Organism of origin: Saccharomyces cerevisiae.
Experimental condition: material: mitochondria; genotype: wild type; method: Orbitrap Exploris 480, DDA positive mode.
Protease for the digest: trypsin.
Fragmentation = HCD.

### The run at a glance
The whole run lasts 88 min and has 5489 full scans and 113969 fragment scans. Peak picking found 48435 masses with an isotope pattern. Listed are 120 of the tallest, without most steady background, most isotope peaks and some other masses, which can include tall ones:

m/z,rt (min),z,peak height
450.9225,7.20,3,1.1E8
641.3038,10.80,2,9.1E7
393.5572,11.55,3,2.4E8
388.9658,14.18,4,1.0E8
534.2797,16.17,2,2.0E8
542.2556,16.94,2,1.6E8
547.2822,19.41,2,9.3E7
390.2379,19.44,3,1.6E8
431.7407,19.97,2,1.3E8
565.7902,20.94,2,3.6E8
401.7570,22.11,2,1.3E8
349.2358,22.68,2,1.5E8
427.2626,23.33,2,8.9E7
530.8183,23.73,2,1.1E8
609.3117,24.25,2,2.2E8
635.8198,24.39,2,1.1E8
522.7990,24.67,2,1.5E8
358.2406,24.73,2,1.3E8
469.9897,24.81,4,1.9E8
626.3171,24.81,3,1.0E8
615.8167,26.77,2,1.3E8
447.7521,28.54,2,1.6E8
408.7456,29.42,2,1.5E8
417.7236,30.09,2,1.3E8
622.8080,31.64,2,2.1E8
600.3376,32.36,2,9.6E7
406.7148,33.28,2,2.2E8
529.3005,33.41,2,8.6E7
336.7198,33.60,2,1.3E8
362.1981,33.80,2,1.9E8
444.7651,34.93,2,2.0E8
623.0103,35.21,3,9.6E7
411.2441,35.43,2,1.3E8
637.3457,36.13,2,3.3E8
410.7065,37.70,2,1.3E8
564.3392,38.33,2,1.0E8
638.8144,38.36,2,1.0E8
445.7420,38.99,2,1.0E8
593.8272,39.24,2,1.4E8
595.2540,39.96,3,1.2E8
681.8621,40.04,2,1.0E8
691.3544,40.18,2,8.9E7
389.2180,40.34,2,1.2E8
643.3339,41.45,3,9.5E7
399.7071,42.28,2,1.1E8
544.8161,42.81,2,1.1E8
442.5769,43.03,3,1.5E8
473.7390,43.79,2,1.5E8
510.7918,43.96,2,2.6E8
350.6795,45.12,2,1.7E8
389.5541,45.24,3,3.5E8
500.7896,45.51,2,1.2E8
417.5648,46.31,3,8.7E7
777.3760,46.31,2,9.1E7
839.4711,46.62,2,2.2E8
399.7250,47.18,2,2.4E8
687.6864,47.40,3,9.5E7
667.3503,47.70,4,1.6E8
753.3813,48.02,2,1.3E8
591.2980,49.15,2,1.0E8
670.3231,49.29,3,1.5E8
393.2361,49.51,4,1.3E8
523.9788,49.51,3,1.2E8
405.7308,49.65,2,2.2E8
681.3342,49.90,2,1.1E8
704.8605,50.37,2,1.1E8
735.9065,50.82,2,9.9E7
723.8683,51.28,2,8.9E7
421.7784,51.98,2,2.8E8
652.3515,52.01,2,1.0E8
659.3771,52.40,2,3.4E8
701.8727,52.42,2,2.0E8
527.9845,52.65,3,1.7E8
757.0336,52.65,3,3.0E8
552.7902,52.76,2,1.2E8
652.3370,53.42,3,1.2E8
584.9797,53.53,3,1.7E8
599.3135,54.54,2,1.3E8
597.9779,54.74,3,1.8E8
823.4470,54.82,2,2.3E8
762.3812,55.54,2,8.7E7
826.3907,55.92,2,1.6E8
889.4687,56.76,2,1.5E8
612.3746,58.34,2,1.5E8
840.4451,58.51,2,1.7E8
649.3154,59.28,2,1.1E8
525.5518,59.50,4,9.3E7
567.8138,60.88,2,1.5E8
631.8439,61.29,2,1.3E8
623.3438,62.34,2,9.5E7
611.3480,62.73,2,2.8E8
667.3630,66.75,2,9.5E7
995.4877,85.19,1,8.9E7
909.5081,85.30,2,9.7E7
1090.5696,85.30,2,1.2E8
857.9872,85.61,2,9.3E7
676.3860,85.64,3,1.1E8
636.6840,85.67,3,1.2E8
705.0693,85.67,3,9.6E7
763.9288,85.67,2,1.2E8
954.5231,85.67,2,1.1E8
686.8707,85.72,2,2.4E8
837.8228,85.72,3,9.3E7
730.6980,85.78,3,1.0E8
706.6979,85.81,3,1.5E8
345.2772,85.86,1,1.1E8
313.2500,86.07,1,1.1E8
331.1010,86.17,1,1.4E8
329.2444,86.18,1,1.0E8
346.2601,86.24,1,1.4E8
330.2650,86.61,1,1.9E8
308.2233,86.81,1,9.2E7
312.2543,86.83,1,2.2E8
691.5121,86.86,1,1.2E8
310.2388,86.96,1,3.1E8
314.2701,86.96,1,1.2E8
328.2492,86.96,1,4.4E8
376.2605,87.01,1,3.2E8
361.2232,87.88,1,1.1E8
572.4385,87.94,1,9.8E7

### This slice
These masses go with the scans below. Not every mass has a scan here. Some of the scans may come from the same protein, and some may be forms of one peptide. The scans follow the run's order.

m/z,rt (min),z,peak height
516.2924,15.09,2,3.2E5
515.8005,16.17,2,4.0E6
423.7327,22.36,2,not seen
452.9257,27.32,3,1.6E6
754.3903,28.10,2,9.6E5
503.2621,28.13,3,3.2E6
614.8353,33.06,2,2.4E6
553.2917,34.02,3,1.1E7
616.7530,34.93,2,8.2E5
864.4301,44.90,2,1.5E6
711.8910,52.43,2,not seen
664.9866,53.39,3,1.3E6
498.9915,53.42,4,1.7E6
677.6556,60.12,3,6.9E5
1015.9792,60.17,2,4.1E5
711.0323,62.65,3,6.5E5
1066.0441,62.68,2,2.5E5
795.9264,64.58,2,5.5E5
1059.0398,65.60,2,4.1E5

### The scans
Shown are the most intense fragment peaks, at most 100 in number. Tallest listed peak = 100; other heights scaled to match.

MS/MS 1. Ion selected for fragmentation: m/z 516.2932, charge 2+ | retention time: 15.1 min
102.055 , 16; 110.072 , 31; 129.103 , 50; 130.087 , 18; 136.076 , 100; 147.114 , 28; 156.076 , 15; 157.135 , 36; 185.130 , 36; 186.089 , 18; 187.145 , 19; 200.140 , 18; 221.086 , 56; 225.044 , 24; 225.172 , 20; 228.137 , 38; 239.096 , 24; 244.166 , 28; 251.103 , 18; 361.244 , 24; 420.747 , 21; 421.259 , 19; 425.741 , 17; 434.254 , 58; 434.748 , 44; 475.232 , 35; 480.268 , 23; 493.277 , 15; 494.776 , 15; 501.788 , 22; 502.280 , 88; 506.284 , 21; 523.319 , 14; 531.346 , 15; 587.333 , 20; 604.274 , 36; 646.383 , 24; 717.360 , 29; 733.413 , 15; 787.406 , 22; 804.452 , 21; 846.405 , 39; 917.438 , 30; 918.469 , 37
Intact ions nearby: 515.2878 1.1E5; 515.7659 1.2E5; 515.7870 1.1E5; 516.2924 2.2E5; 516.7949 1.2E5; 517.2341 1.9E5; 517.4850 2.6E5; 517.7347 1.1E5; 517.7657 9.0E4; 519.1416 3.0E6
Fragment matches:
- 147.11: y1
- 361.24: y3
- 531.35: y5
- 646.38: y6
- 733.41: y7
- 804.45: y8
- 228.14: b2
- 129.10: y1-H2O
- 130.09: y1-NH3
- 200.14: a2
Assignment: INASN(deam)AVITK
Estimated confidence: almost certain
Also possible: nothing close

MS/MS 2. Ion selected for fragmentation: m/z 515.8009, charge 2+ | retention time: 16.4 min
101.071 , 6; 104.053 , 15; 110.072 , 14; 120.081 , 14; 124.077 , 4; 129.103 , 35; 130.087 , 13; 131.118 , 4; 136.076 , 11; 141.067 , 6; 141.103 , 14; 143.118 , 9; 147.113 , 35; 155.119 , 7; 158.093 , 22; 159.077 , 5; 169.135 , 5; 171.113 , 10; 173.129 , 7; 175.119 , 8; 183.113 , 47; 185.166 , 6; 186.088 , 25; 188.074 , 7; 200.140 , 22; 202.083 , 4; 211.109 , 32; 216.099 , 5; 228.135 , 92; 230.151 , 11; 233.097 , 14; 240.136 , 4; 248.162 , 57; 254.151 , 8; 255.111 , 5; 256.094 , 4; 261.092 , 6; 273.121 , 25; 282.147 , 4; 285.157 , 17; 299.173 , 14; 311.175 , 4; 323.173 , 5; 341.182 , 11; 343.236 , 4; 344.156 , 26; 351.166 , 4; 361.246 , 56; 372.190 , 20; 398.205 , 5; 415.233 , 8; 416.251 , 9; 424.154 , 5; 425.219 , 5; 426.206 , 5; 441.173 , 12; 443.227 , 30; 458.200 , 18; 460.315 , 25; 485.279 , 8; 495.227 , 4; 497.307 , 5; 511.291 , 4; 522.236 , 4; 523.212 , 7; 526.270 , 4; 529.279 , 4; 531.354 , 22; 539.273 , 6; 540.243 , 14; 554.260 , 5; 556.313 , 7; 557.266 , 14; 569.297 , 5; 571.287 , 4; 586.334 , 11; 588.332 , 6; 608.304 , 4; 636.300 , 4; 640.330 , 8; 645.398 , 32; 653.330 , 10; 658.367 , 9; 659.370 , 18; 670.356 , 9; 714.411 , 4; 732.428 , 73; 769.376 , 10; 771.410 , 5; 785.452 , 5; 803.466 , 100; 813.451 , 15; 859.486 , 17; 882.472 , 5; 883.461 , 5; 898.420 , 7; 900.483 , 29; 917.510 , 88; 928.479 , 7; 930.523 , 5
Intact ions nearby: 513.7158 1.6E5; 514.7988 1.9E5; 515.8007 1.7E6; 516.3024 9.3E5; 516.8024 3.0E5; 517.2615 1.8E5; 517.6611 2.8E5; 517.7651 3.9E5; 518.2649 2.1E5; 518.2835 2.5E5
Compared with scan 1, this peptide measures about 0.98 Da lighter. Shared peaks include scan 1's b2, y1, y3 and y5. Moved by the same mass: scan 1's y6 to 645.40, y7 to 732.43, y8 to 803.47.
Fragment matches:
- 147.11: y1
- 248.16: y2
- 361.25: y3
- 460.32: y4
- 531.35: y5
- 645.40: y6
- 732.43: y7
- 803.47: y8
- 917.51: y9
- 228.14: b2
- 299.17: b3
- 571.29: b6
- 670.36: b7
- 129.10: y1-H2O
- 130.09: y1-NH3
- 230.15: y2-H2O
- 343.24: y3-H2O
- 714.41: y7-H2O
- 785.45: y8-H2O
- 900.48: y9-NH3
- 211.11: b2-NH3
- 282.15: b3-NH3
- 554.26: b6-NH3
- 653.33: b7-NH3
- 200.14: a2
- 141.07: AS-H2O internal
- 143.12: AV-CO internal
- 158.09: NA-CO internal
- 159.08: AS internal
- 171.11: AV internal
- 186.09: NA internal
- 202.08: SN internal
- 255.11: NAS-H2O internal
- 273.12: NAS internal
- 285.16: NAV internal
- 344.16: ASNA internal
- 372.19: SNAV internal
Assignment: INASNAVITK
Estimated confidence: almost certain
Also possible: nothing close
Looks chimeric with: MEEASSFTK, charge 2, m/z 515.23; its peaks: b2 261.09, y5 569.30, y6 640.33, y7 769.38, y8 898.42

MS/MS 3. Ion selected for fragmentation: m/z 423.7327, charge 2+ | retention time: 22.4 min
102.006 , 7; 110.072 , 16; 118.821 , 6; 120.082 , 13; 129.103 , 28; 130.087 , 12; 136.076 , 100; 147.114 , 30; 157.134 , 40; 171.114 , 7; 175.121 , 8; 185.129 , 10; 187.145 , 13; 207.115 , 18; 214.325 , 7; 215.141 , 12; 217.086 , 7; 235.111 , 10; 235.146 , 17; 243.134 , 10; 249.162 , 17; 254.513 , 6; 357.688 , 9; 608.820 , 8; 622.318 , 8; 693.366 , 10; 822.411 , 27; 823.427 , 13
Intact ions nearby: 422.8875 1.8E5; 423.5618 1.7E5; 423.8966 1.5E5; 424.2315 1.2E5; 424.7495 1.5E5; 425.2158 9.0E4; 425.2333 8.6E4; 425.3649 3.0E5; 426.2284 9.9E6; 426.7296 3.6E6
Fragment matches: no ion series assigned
Assignment: not identified

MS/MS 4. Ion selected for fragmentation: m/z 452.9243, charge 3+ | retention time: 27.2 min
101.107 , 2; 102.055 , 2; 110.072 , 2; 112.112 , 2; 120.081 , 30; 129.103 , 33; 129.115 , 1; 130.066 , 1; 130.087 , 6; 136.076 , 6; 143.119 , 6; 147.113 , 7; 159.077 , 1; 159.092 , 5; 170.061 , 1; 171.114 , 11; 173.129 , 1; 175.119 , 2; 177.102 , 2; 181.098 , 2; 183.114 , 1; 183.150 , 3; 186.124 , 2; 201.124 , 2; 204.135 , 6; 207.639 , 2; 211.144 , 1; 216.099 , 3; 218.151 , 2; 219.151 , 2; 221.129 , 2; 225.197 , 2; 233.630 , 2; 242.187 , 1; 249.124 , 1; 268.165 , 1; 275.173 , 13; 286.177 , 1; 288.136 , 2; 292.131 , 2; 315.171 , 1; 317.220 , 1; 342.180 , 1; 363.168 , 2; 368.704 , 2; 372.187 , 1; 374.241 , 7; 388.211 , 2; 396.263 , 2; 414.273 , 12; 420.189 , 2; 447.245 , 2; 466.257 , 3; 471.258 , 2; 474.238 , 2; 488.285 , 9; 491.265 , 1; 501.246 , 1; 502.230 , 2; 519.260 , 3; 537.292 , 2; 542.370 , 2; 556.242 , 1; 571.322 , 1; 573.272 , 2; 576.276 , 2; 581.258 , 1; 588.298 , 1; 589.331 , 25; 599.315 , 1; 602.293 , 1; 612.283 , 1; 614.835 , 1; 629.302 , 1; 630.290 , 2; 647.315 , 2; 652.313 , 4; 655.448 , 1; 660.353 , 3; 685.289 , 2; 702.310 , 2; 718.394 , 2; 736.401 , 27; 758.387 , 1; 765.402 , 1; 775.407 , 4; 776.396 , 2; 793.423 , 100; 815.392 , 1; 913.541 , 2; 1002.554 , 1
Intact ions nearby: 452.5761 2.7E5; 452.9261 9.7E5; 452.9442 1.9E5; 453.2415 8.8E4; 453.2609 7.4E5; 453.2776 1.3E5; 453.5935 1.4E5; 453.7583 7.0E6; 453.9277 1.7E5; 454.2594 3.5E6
Fragment matches:
- 147.11: y1
- 204.14: y2
- 317.22: y3
- 414.27: y4
- 207.64: y4++
- 542.37: y5
- 655.45: y6
- 913.54: y8
- 614.84: y10++
- 573.27: b4
- 702.31: b5
- 815.39: b6
- 129.10: y1-H2O
- 130.09: y1-NH3
- 186.12: y2-H2O
- 396.26: y4-H2O
- 556.24: b4-NH3
- 685.29: b5-NH3
- 101.11: a1
- 447.25: precursor-NH3+++
- 102.06: Imm-E
- 159.09: Imm-W
Assignment: KWEEELKPLGK
Estimated confidence: highly likely
Also possible: nothing close

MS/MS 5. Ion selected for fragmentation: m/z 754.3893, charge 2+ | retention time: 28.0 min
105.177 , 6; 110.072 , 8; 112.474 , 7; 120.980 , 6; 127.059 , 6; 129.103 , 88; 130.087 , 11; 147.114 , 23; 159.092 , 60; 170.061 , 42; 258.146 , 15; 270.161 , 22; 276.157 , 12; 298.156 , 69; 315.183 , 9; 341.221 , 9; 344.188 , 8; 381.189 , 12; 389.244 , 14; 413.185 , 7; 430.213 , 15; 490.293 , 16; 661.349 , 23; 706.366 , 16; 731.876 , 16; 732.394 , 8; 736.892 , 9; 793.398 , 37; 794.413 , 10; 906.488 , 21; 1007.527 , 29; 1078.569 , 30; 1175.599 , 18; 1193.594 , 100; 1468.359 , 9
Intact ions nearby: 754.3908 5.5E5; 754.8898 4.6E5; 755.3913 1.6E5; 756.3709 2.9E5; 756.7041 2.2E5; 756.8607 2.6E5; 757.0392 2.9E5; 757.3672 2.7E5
Fragment matches:
- 147.11: y1
- 276.16: y2
- 389.24: y3
- 490.29: y4
- 706.37: y6
- 793.40: y7
- 906.49: y8
- 1007.53: y9
- 1078.57: y10
- 1193.59: y11
- 661.35: y12++
- 315.18: b2
- 430.21: b3
- 129.10: y1-H2O
- 130.09: y1-NH3
- 258.15: y2-H2O
- 1175.60: y11-H2O
- 298.16: b2-NH3
- 413.19: b3-NH3
- 159.09: Imm-W
Assignment: WKDATLSSETLEK
Estimated confidence: almost certain
Also possible: nothing close

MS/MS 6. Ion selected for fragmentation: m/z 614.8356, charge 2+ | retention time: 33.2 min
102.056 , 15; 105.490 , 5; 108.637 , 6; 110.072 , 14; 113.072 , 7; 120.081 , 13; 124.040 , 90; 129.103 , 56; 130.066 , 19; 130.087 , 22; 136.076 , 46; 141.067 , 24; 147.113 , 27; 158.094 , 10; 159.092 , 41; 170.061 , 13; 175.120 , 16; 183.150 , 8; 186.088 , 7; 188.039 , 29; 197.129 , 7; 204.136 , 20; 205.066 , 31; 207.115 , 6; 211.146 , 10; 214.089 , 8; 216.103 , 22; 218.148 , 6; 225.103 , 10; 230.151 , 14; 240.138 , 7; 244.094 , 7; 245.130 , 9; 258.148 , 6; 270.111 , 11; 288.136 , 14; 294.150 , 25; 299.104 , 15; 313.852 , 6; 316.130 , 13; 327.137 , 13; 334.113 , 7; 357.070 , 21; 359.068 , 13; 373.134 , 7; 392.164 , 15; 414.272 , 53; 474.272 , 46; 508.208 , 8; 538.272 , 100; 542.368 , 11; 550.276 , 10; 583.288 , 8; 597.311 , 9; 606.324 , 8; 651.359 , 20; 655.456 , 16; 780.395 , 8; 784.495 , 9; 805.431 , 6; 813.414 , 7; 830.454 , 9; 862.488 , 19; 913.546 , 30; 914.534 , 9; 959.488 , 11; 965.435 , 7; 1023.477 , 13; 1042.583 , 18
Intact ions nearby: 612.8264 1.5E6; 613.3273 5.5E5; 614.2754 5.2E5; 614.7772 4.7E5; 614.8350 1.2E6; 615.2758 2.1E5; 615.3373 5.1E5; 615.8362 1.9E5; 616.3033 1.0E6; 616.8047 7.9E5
Compared with scan 4, this peptide measures about 128.09 Da lighter. Recurring here: that scan's y1, y2, y4, y5, y6 and y8.
Fragment matches:
- 147.11: y1
- 204.14: y2
- 414.27: y4
- 542.37: y5
- 655.46: y6
- 784.50: y7
- 913.55: y8
- 1042.58: y9
- 316.13: b2
- 129.10: y1-H2O
- 130.09: y1-NH3
- 288.14: a2
- 606.32: precursor-NH3++
- 102.06: Imm-E
- 159.09: Imm-W
Assignment: WEEELKPLGK
Estimated confidence: almost certain
Also possible: nothing close

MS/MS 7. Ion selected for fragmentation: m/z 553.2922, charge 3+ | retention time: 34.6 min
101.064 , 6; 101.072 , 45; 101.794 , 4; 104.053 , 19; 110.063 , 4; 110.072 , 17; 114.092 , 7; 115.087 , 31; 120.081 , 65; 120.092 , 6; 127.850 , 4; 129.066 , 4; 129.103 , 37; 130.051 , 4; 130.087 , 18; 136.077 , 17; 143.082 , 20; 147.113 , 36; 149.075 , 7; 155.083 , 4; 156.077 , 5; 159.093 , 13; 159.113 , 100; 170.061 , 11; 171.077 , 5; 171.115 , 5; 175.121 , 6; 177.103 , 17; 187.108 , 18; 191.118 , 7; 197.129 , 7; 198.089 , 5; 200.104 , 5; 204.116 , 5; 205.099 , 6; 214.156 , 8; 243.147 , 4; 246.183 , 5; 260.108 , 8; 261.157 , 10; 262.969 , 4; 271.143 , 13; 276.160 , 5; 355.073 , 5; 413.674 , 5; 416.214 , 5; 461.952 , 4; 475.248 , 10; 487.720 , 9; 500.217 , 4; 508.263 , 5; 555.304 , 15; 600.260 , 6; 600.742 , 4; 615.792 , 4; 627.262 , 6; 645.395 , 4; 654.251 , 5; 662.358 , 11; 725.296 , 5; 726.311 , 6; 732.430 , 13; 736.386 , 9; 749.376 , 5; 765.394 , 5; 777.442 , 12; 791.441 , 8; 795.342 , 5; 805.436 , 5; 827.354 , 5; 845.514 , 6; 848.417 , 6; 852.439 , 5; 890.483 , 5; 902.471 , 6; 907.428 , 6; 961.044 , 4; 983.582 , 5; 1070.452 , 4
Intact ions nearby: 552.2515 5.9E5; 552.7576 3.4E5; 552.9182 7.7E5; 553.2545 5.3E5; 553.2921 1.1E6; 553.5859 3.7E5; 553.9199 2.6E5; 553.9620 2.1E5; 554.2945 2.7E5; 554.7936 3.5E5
Fragment matches:
- 147.11: y1
- 246.18: y2
- 159.11: y3++
- 645.40: y6
- 732.43: y7
- 845.51: y8
- 736.39: y13++
- 187.11: b2
- 129.10: y1-H2O
- 130.09: y1-NH3
- 662.36: y12-NH3++
- 795.34: b7-H2O
- 416.21: SLTN internal
- 101.07: Imm-Q
- 104.05: Imm-M
- 110.07: Imm-H
Assignment: SVMQTEHISLTNAVK
Estimated confidence: almost certain
Also possible: nothing close

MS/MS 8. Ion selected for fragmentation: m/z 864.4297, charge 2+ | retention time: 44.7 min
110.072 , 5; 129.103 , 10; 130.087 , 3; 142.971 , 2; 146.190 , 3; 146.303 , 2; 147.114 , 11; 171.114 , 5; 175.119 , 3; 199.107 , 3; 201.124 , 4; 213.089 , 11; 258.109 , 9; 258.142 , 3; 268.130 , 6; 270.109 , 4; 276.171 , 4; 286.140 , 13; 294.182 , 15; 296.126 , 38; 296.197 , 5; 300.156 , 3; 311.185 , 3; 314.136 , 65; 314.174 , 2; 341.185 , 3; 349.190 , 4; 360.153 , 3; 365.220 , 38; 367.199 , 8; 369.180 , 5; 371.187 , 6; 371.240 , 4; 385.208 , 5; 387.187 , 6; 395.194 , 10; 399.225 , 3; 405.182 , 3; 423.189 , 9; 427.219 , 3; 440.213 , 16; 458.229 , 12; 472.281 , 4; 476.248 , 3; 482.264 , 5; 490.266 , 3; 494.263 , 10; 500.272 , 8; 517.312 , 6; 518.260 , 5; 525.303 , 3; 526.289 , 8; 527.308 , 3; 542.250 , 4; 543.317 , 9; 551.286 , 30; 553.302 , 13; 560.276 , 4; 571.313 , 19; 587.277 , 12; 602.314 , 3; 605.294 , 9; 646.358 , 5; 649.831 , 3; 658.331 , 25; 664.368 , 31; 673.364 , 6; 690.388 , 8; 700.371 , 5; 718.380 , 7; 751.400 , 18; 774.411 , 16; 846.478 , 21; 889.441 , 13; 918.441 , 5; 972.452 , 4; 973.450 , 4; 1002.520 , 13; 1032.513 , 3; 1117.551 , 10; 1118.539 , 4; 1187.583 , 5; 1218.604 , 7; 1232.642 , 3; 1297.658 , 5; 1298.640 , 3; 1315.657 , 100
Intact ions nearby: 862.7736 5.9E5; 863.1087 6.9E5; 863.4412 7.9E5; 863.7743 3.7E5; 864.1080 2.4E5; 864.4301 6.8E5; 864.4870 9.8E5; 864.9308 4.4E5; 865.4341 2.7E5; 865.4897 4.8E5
Fragment matches:
- 147.11: y1
- 525.30: y4
- 1117.55: y9
- 1218.60: y10
- 201.12: b2
- 258.14: b3
- 973.45: b9
- 129.10: y1-H2O
- 130.09: y1-NH3
- 110.07: Imm-H
Assignment: LSGNHTFDTTQSKYK picked at isotope +1
Estimated confidence: more likely than not
Also possible: nothing close

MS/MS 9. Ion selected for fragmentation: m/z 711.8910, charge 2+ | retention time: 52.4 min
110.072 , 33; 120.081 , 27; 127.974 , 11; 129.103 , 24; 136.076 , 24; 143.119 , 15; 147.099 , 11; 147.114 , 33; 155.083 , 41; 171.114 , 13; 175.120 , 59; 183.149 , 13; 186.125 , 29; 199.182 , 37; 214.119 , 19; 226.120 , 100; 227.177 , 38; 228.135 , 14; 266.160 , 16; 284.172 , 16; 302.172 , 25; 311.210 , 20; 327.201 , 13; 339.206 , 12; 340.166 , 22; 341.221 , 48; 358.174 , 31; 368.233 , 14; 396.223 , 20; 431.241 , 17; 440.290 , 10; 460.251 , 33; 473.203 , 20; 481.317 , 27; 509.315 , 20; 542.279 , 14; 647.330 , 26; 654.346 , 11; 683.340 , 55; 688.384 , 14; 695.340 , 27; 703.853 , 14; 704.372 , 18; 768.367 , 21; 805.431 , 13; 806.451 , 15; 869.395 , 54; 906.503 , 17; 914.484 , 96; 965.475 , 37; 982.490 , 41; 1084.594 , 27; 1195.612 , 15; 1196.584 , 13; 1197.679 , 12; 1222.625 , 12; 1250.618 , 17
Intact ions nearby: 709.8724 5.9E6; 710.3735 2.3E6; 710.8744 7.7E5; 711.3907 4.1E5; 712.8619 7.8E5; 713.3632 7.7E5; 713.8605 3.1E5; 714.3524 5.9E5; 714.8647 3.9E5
Fragment matches:
- 147.11: y1
- 284.17: y2
- 431.24: y3
- 688.38: y5
- 914.48: y7
- 1084.59: y9
- 1197.68: y10
- 155.08: b2
- 226.12: b3
- 339.21: b4
- 396.22: b5
- 509.32: b6
- 129.10: y1-H2O
- 542.28: y4-H2O
- 311.21: a4
- 368.23: a5
- 481.32: a6
- 110.07: Imm-H
- 120.08: Imm-F
Assignment: PGALGLPEKEFHK
Estimated confidence: almost certain
Also possible: nothing close

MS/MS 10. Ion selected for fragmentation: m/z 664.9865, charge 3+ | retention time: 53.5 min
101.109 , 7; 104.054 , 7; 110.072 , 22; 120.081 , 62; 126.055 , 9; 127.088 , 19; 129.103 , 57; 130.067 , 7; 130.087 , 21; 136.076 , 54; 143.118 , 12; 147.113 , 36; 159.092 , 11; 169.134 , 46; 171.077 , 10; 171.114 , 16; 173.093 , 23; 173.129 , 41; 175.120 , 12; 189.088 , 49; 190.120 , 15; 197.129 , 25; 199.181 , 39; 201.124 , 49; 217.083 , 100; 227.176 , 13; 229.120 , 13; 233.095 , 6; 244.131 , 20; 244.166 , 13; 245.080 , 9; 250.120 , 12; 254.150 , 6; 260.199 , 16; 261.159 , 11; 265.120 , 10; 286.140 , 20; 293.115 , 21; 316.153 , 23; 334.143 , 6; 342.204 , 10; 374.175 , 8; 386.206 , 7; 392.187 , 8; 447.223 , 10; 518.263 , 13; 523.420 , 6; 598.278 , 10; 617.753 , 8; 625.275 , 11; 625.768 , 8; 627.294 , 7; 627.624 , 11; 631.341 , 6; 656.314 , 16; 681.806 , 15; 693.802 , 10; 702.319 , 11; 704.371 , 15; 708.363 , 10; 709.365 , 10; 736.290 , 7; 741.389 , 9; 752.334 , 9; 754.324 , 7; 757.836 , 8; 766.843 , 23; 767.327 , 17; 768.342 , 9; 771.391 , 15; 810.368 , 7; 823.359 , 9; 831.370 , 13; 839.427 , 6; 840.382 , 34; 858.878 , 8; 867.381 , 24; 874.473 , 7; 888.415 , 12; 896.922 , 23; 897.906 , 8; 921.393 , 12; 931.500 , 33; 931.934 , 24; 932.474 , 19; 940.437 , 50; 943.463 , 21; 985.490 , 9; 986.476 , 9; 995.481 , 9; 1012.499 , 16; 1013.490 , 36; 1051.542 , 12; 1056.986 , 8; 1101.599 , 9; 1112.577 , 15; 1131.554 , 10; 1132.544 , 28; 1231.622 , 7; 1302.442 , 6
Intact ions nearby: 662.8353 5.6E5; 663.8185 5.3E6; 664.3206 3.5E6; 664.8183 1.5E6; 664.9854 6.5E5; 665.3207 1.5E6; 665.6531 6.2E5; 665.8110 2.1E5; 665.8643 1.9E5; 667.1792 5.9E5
Fragment matches:
- 147.11: y1
- 447.22: y4
- 518.26: y5
- 631.34: y6
- 702.32: y14++
- 766.84: y15++
- 840.38: y16++
- 896.92: y17++
- 598.28: y17+++
- 940.44: y18++
- 627.29: y18+++
- 201.12: b2
- 1112.58: b11
- 681.81: b13++
- 129.10: y1-H2O
- 130.09: y1-NH3
- 244.13: y2-H2O
- 693.80: y14-NH3++
- 757.84: y15-H2O++
- 831.37: y16-H2O++
- 888.42: y17-NH3++
- 931.93: y18-NH3++
- 173.13: a2
- 101.11: Imm-K
- 110.07: Imm-H
- 120.08: Imm-F
- 627.62: y18+++ isotope
Assignment: ISIFEAVHGSAPDIAGQDK plus a calcium ion in place of two protons (+37.947 Da), site not determined
Estimated confidence: highly likely
Also possible: nothing close

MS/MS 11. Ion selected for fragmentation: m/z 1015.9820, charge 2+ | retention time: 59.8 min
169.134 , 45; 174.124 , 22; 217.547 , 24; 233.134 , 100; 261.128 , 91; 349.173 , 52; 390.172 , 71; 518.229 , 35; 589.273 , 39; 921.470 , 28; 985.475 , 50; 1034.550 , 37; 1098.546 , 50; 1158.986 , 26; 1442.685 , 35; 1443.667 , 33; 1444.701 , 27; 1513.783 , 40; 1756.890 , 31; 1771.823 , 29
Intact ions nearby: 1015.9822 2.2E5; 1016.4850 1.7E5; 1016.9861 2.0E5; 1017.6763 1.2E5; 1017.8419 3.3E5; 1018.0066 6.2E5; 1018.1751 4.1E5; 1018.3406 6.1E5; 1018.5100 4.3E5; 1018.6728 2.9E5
Fragment matches:
- 349.17: y3
- 985.48: y8
- 1098.55: y9
- 1442.69: y12
- 261.13: b2
- 390.17: b3
- 518.23: b4
- 589.27: b5
- 921.47: y8-CH4SO
- 1034.55: y9-CH4SO
- 233.13: a2
Assignment: M(ox)IEQASEQITQM(ox)FLSDK
Estimated confidence: highly likely
Also possible: nothing close

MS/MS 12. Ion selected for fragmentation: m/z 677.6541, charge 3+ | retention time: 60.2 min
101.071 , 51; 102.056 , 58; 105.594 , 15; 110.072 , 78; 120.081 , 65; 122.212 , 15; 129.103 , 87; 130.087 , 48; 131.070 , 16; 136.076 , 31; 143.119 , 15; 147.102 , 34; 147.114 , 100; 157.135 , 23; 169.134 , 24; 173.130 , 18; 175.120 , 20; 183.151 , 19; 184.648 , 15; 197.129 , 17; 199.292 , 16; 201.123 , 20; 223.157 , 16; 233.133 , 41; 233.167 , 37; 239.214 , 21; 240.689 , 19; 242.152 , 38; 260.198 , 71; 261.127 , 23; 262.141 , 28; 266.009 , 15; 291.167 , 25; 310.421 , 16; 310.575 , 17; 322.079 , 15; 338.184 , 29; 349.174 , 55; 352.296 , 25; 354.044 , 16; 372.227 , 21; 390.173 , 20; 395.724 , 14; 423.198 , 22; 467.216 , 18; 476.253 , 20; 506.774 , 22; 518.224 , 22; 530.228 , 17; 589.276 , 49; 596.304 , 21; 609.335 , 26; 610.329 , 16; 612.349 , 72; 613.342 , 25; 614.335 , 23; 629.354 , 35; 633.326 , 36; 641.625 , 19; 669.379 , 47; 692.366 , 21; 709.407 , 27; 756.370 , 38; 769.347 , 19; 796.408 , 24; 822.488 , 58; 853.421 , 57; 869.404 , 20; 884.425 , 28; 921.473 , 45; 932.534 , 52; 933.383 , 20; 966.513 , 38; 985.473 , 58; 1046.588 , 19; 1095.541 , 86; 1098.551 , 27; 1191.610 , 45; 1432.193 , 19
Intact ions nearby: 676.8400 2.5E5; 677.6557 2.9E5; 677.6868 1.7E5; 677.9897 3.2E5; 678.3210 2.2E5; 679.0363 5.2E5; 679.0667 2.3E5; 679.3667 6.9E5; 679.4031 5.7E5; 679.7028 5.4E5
The same neutral mass as scan 11, in a different charge state and at about the same time. Shared peaks include scan 11's b2, b3, b4, b5, y3, y8 and y9.
Fragment matches:
- 147.11: y1
- 262.14: y2
- 349.17: y3
- 609.34: y5
- 756.37: y6
- 884.43: y7
- 985.47: y8
- 1098.55: y9
- 261.13: b2
- 390.17: b3
- 518.22: b4
- 589.28: b5
- 933.38: b8
- 129.10: y1-H2O
- 130.09: y1-NH3
- 692.37: y6-CH4SO
- 921.47: y8-CH4SO
- 197.13: b2-CH4SO
- 869.40: b8-CH4SO
- 233.13: a2
- 101.07: Imm-Q
- 102.06: Imm-E
- 120.08: Imm-F
Assignment: M(ox)IEQASEQITQM(ox)FLSDK
Estimated confidence: almost certain
Also possible: nothing close

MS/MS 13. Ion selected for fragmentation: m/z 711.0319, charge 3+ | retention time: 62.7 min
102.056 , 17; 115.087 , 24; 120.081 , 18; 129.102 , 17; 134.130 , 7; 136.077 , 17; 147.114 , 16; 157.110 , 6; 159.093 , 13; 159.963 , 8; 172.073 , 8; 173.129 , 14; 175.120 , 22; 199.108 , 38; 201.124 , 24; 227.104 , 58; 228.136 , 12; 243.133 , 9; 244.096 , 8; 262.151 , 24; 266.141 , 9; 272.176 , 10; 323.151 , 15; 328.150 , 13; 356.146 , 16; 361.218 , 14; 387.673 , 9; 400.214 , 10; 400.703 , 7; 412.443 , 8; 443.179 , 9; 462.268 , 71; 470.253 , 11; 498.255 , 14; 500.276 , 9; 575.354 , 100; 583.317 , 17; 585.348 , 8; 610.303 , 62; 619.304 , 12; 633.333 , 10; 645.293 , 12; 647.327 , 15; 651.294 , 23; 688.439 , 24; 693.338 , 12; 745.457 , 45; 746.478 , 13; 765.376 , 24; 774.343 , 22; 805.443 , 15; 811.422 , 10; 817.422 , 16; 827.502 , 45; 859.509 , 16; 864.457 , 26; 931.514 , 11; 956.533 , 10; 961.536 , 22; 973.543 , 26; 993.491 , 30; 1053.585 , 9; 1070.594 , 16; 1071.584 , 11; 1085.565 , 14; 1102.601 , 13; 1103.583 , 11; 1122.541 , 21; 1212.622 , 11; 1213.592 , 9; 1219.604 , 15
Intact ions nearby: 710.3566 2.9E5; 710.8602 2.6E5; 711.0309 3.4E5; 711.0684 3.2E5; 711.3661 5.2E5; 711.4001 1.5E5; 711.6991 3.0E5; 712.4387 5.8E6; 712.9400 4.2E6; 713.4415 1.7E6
Fragment matches:
- 175.12: y1
- 262.15: y2
- 361.22: y3
- 462.27: y4
- 575.35: y5
- 688.44: y6
- 745.46: y7
- 859.51: y8
- 973.54: y9
- 1102.60: y10
- 157.11: y1-H2O
- 956.53: y9-NH3
- 1085.57: y10-NH3
- 115.09: a2
- 328.15: PET internal
- 498.26: PETGI internal
- 645.29: PETGIM(ox) internal
- 102.06: Imm-E
Assignment: AAPETGIM(ox)ELENNGLITVSR
Estimated confidence: almost certain
Also possible: nothing close

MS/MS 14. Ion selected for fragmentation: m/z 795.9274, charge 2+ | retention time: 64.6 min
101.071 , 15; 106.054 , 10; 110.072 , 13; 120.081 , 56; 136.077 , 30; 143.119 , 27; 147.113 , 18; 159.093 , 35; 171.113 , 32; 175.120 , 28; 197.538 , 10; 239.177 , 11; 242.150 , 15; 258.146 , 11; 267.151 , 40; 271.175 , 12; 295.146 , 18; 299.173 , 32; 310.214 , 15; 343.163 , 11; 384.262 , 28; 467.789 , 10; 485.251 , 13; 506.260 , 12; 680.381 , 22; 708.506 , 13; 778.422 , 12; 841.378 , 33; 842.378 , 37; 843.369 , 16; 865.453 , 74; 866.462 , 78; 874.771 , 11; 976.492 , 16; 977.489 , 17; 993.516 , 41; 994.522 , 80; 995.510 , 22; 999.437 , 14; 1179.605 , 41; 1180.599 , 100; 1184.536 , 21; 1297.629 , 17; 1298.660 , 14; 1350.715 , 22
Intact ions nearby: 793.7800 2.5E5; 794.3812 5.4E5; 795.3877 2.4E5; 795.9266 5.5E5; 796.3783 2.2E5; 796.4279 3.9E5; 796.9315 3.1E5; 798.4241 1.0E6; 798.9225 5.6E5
Fragment matches:
- 175.12: y1
- 680.38: y6
- 865.45: y8
- 993.52: y9
- 1179.61: y10
- 171.11: b2
- 242.15: b3
- 299.17: b4
- 271.18: y2-NH3
- 976.49: y9-NH3
- 143.12: a2
- 485.25: GLWQ internal
- 101.07: Imm-Q
- 120.08: Imm-F
- 159.09: Imm-W
- 866.46: y8 isotope
- 977.49: y9-NH3 isotope
Assignment: GLAGLWQGQSGTFIR
Estimated confidence: almost certain
Also possible: nothing close

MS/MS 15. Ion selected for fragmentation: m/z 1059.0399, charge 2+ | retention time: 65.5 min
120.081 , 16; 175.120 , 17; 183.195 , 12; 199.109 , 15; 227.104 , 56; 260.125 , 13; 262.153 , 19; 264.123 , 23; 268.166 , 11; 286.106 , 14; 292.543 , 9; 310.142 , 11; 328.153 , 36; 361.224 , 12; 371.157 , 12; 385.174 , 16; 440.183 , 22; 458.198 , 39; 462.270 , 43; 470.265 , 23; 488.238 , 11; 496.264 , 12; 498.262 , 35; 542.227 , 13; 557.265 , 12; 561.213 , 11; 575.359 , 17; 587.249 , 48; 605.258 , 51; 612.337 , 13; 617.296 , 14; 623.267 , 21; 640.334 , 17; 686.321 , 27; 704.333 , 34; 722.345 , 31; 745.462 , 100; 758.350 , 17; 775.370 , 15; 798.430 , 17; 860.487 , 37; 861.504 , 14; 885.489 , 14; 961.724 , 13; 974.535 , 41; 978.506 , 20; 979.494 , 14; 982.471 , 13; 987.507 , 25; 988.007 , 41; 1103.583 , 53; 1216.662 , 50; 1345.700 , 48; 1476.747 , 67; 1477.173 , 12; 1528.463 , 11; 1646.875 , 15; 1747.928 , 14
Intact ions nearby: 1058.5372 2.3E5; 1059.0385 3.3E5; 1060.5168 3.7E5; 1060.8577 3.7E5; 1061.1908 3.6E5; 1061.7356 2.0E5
Fragment matches:
- 175.12: y1
- 262.15: y2
- 361.22: y3
- 462.27: y4
- 575.36: y5
- 745.46: y7
- 860.49: y8
- 974.54: y9
- 1103.58: y10
- 1216.66: y11
- 1345.70: y12
- 1476.75: y13
- 987.51: y18++
- 640.33: b7
- 978.51: y18-H2O++
- 612.34: a7
- 310.14: PET-H2O internal
- 328.15: PET internal
- 385.17: PETG internal
- 498.26: PETGI internal
- 988.01: y18++ isotope
Assignment: AAPETGIMELENN(deam)GLITVSR picked at isotope +1
Estimated confidence: highly likely
Also possible: nothing close

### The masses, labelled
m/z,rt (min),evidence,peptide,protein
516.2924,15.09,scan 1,INASN(deam)AVITK,YME2
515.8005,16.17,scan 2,INASNAVITK,YME2
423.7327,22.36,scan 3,unlabelled,-
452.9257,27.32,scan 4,KWEEELKPLGK,YME2
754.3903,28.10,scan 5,WKDATLSSETLEK,SDH7
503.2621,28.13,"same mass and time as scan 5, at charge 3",WKDATLSSETLEK,SDH7
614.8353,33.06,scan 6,WEEELKPLGK,YME2
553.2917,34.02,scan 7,SVMQTEHISLTNAVK,ORT1
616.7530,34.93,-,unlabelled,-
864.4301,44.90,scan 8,LSGNHTFDTTQSKYK picked at isotope +1 (uncertain),"HXK1, if the peptide is right"
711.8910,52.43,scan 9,PGALGLPEKEFHK,RDL2
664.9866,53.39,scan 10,"ISIFEAVHGSAPDIAGQDK plus a calcium ion in place of two protons (+37.947 Da), site not determined",IDH2
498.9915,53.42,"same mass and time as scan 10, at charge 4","ISIFEAVHGSAPDIAGQDK, carrying a calcium ion in place of two protons (+37.947 Da) at an undetermined site",IDH2
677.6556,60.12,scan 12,M(ox)IEQASEQITQM(ox)FLSDK,YME2
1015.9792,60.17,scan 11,M(ox)IEQASEQITQM(ox)FLSDK,YME2
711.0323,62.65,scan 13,AAPETGIM(ox)ELENNGLITVSR,YME2
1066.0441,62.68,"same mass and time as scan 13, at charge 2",AAPETGIM(ox)ELENNGLITVSR,YME2
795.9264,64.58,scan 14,GLAGLWQGQSGTFIR,ORT1
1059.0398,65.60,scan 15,AAPETGIMELENN(deam)GLITVSR picked at isotope +1,YME2

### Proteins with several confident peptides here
- Scans 1, 2, 4, 6, 11, 12, 13 and 15: 5 peptides of Mitochondrial escape protein 2 (YME2, P32843). These scans cover residues 683-699, 734-753, 803-813 and 831-840 of its 850 residues.
- Scans 7 and 14: 2 peptides of Mitochondrial ornithine transporter 1 (ORT1, Q12375). These scans cover residues 164-178 and 239-253 of its 292 residues.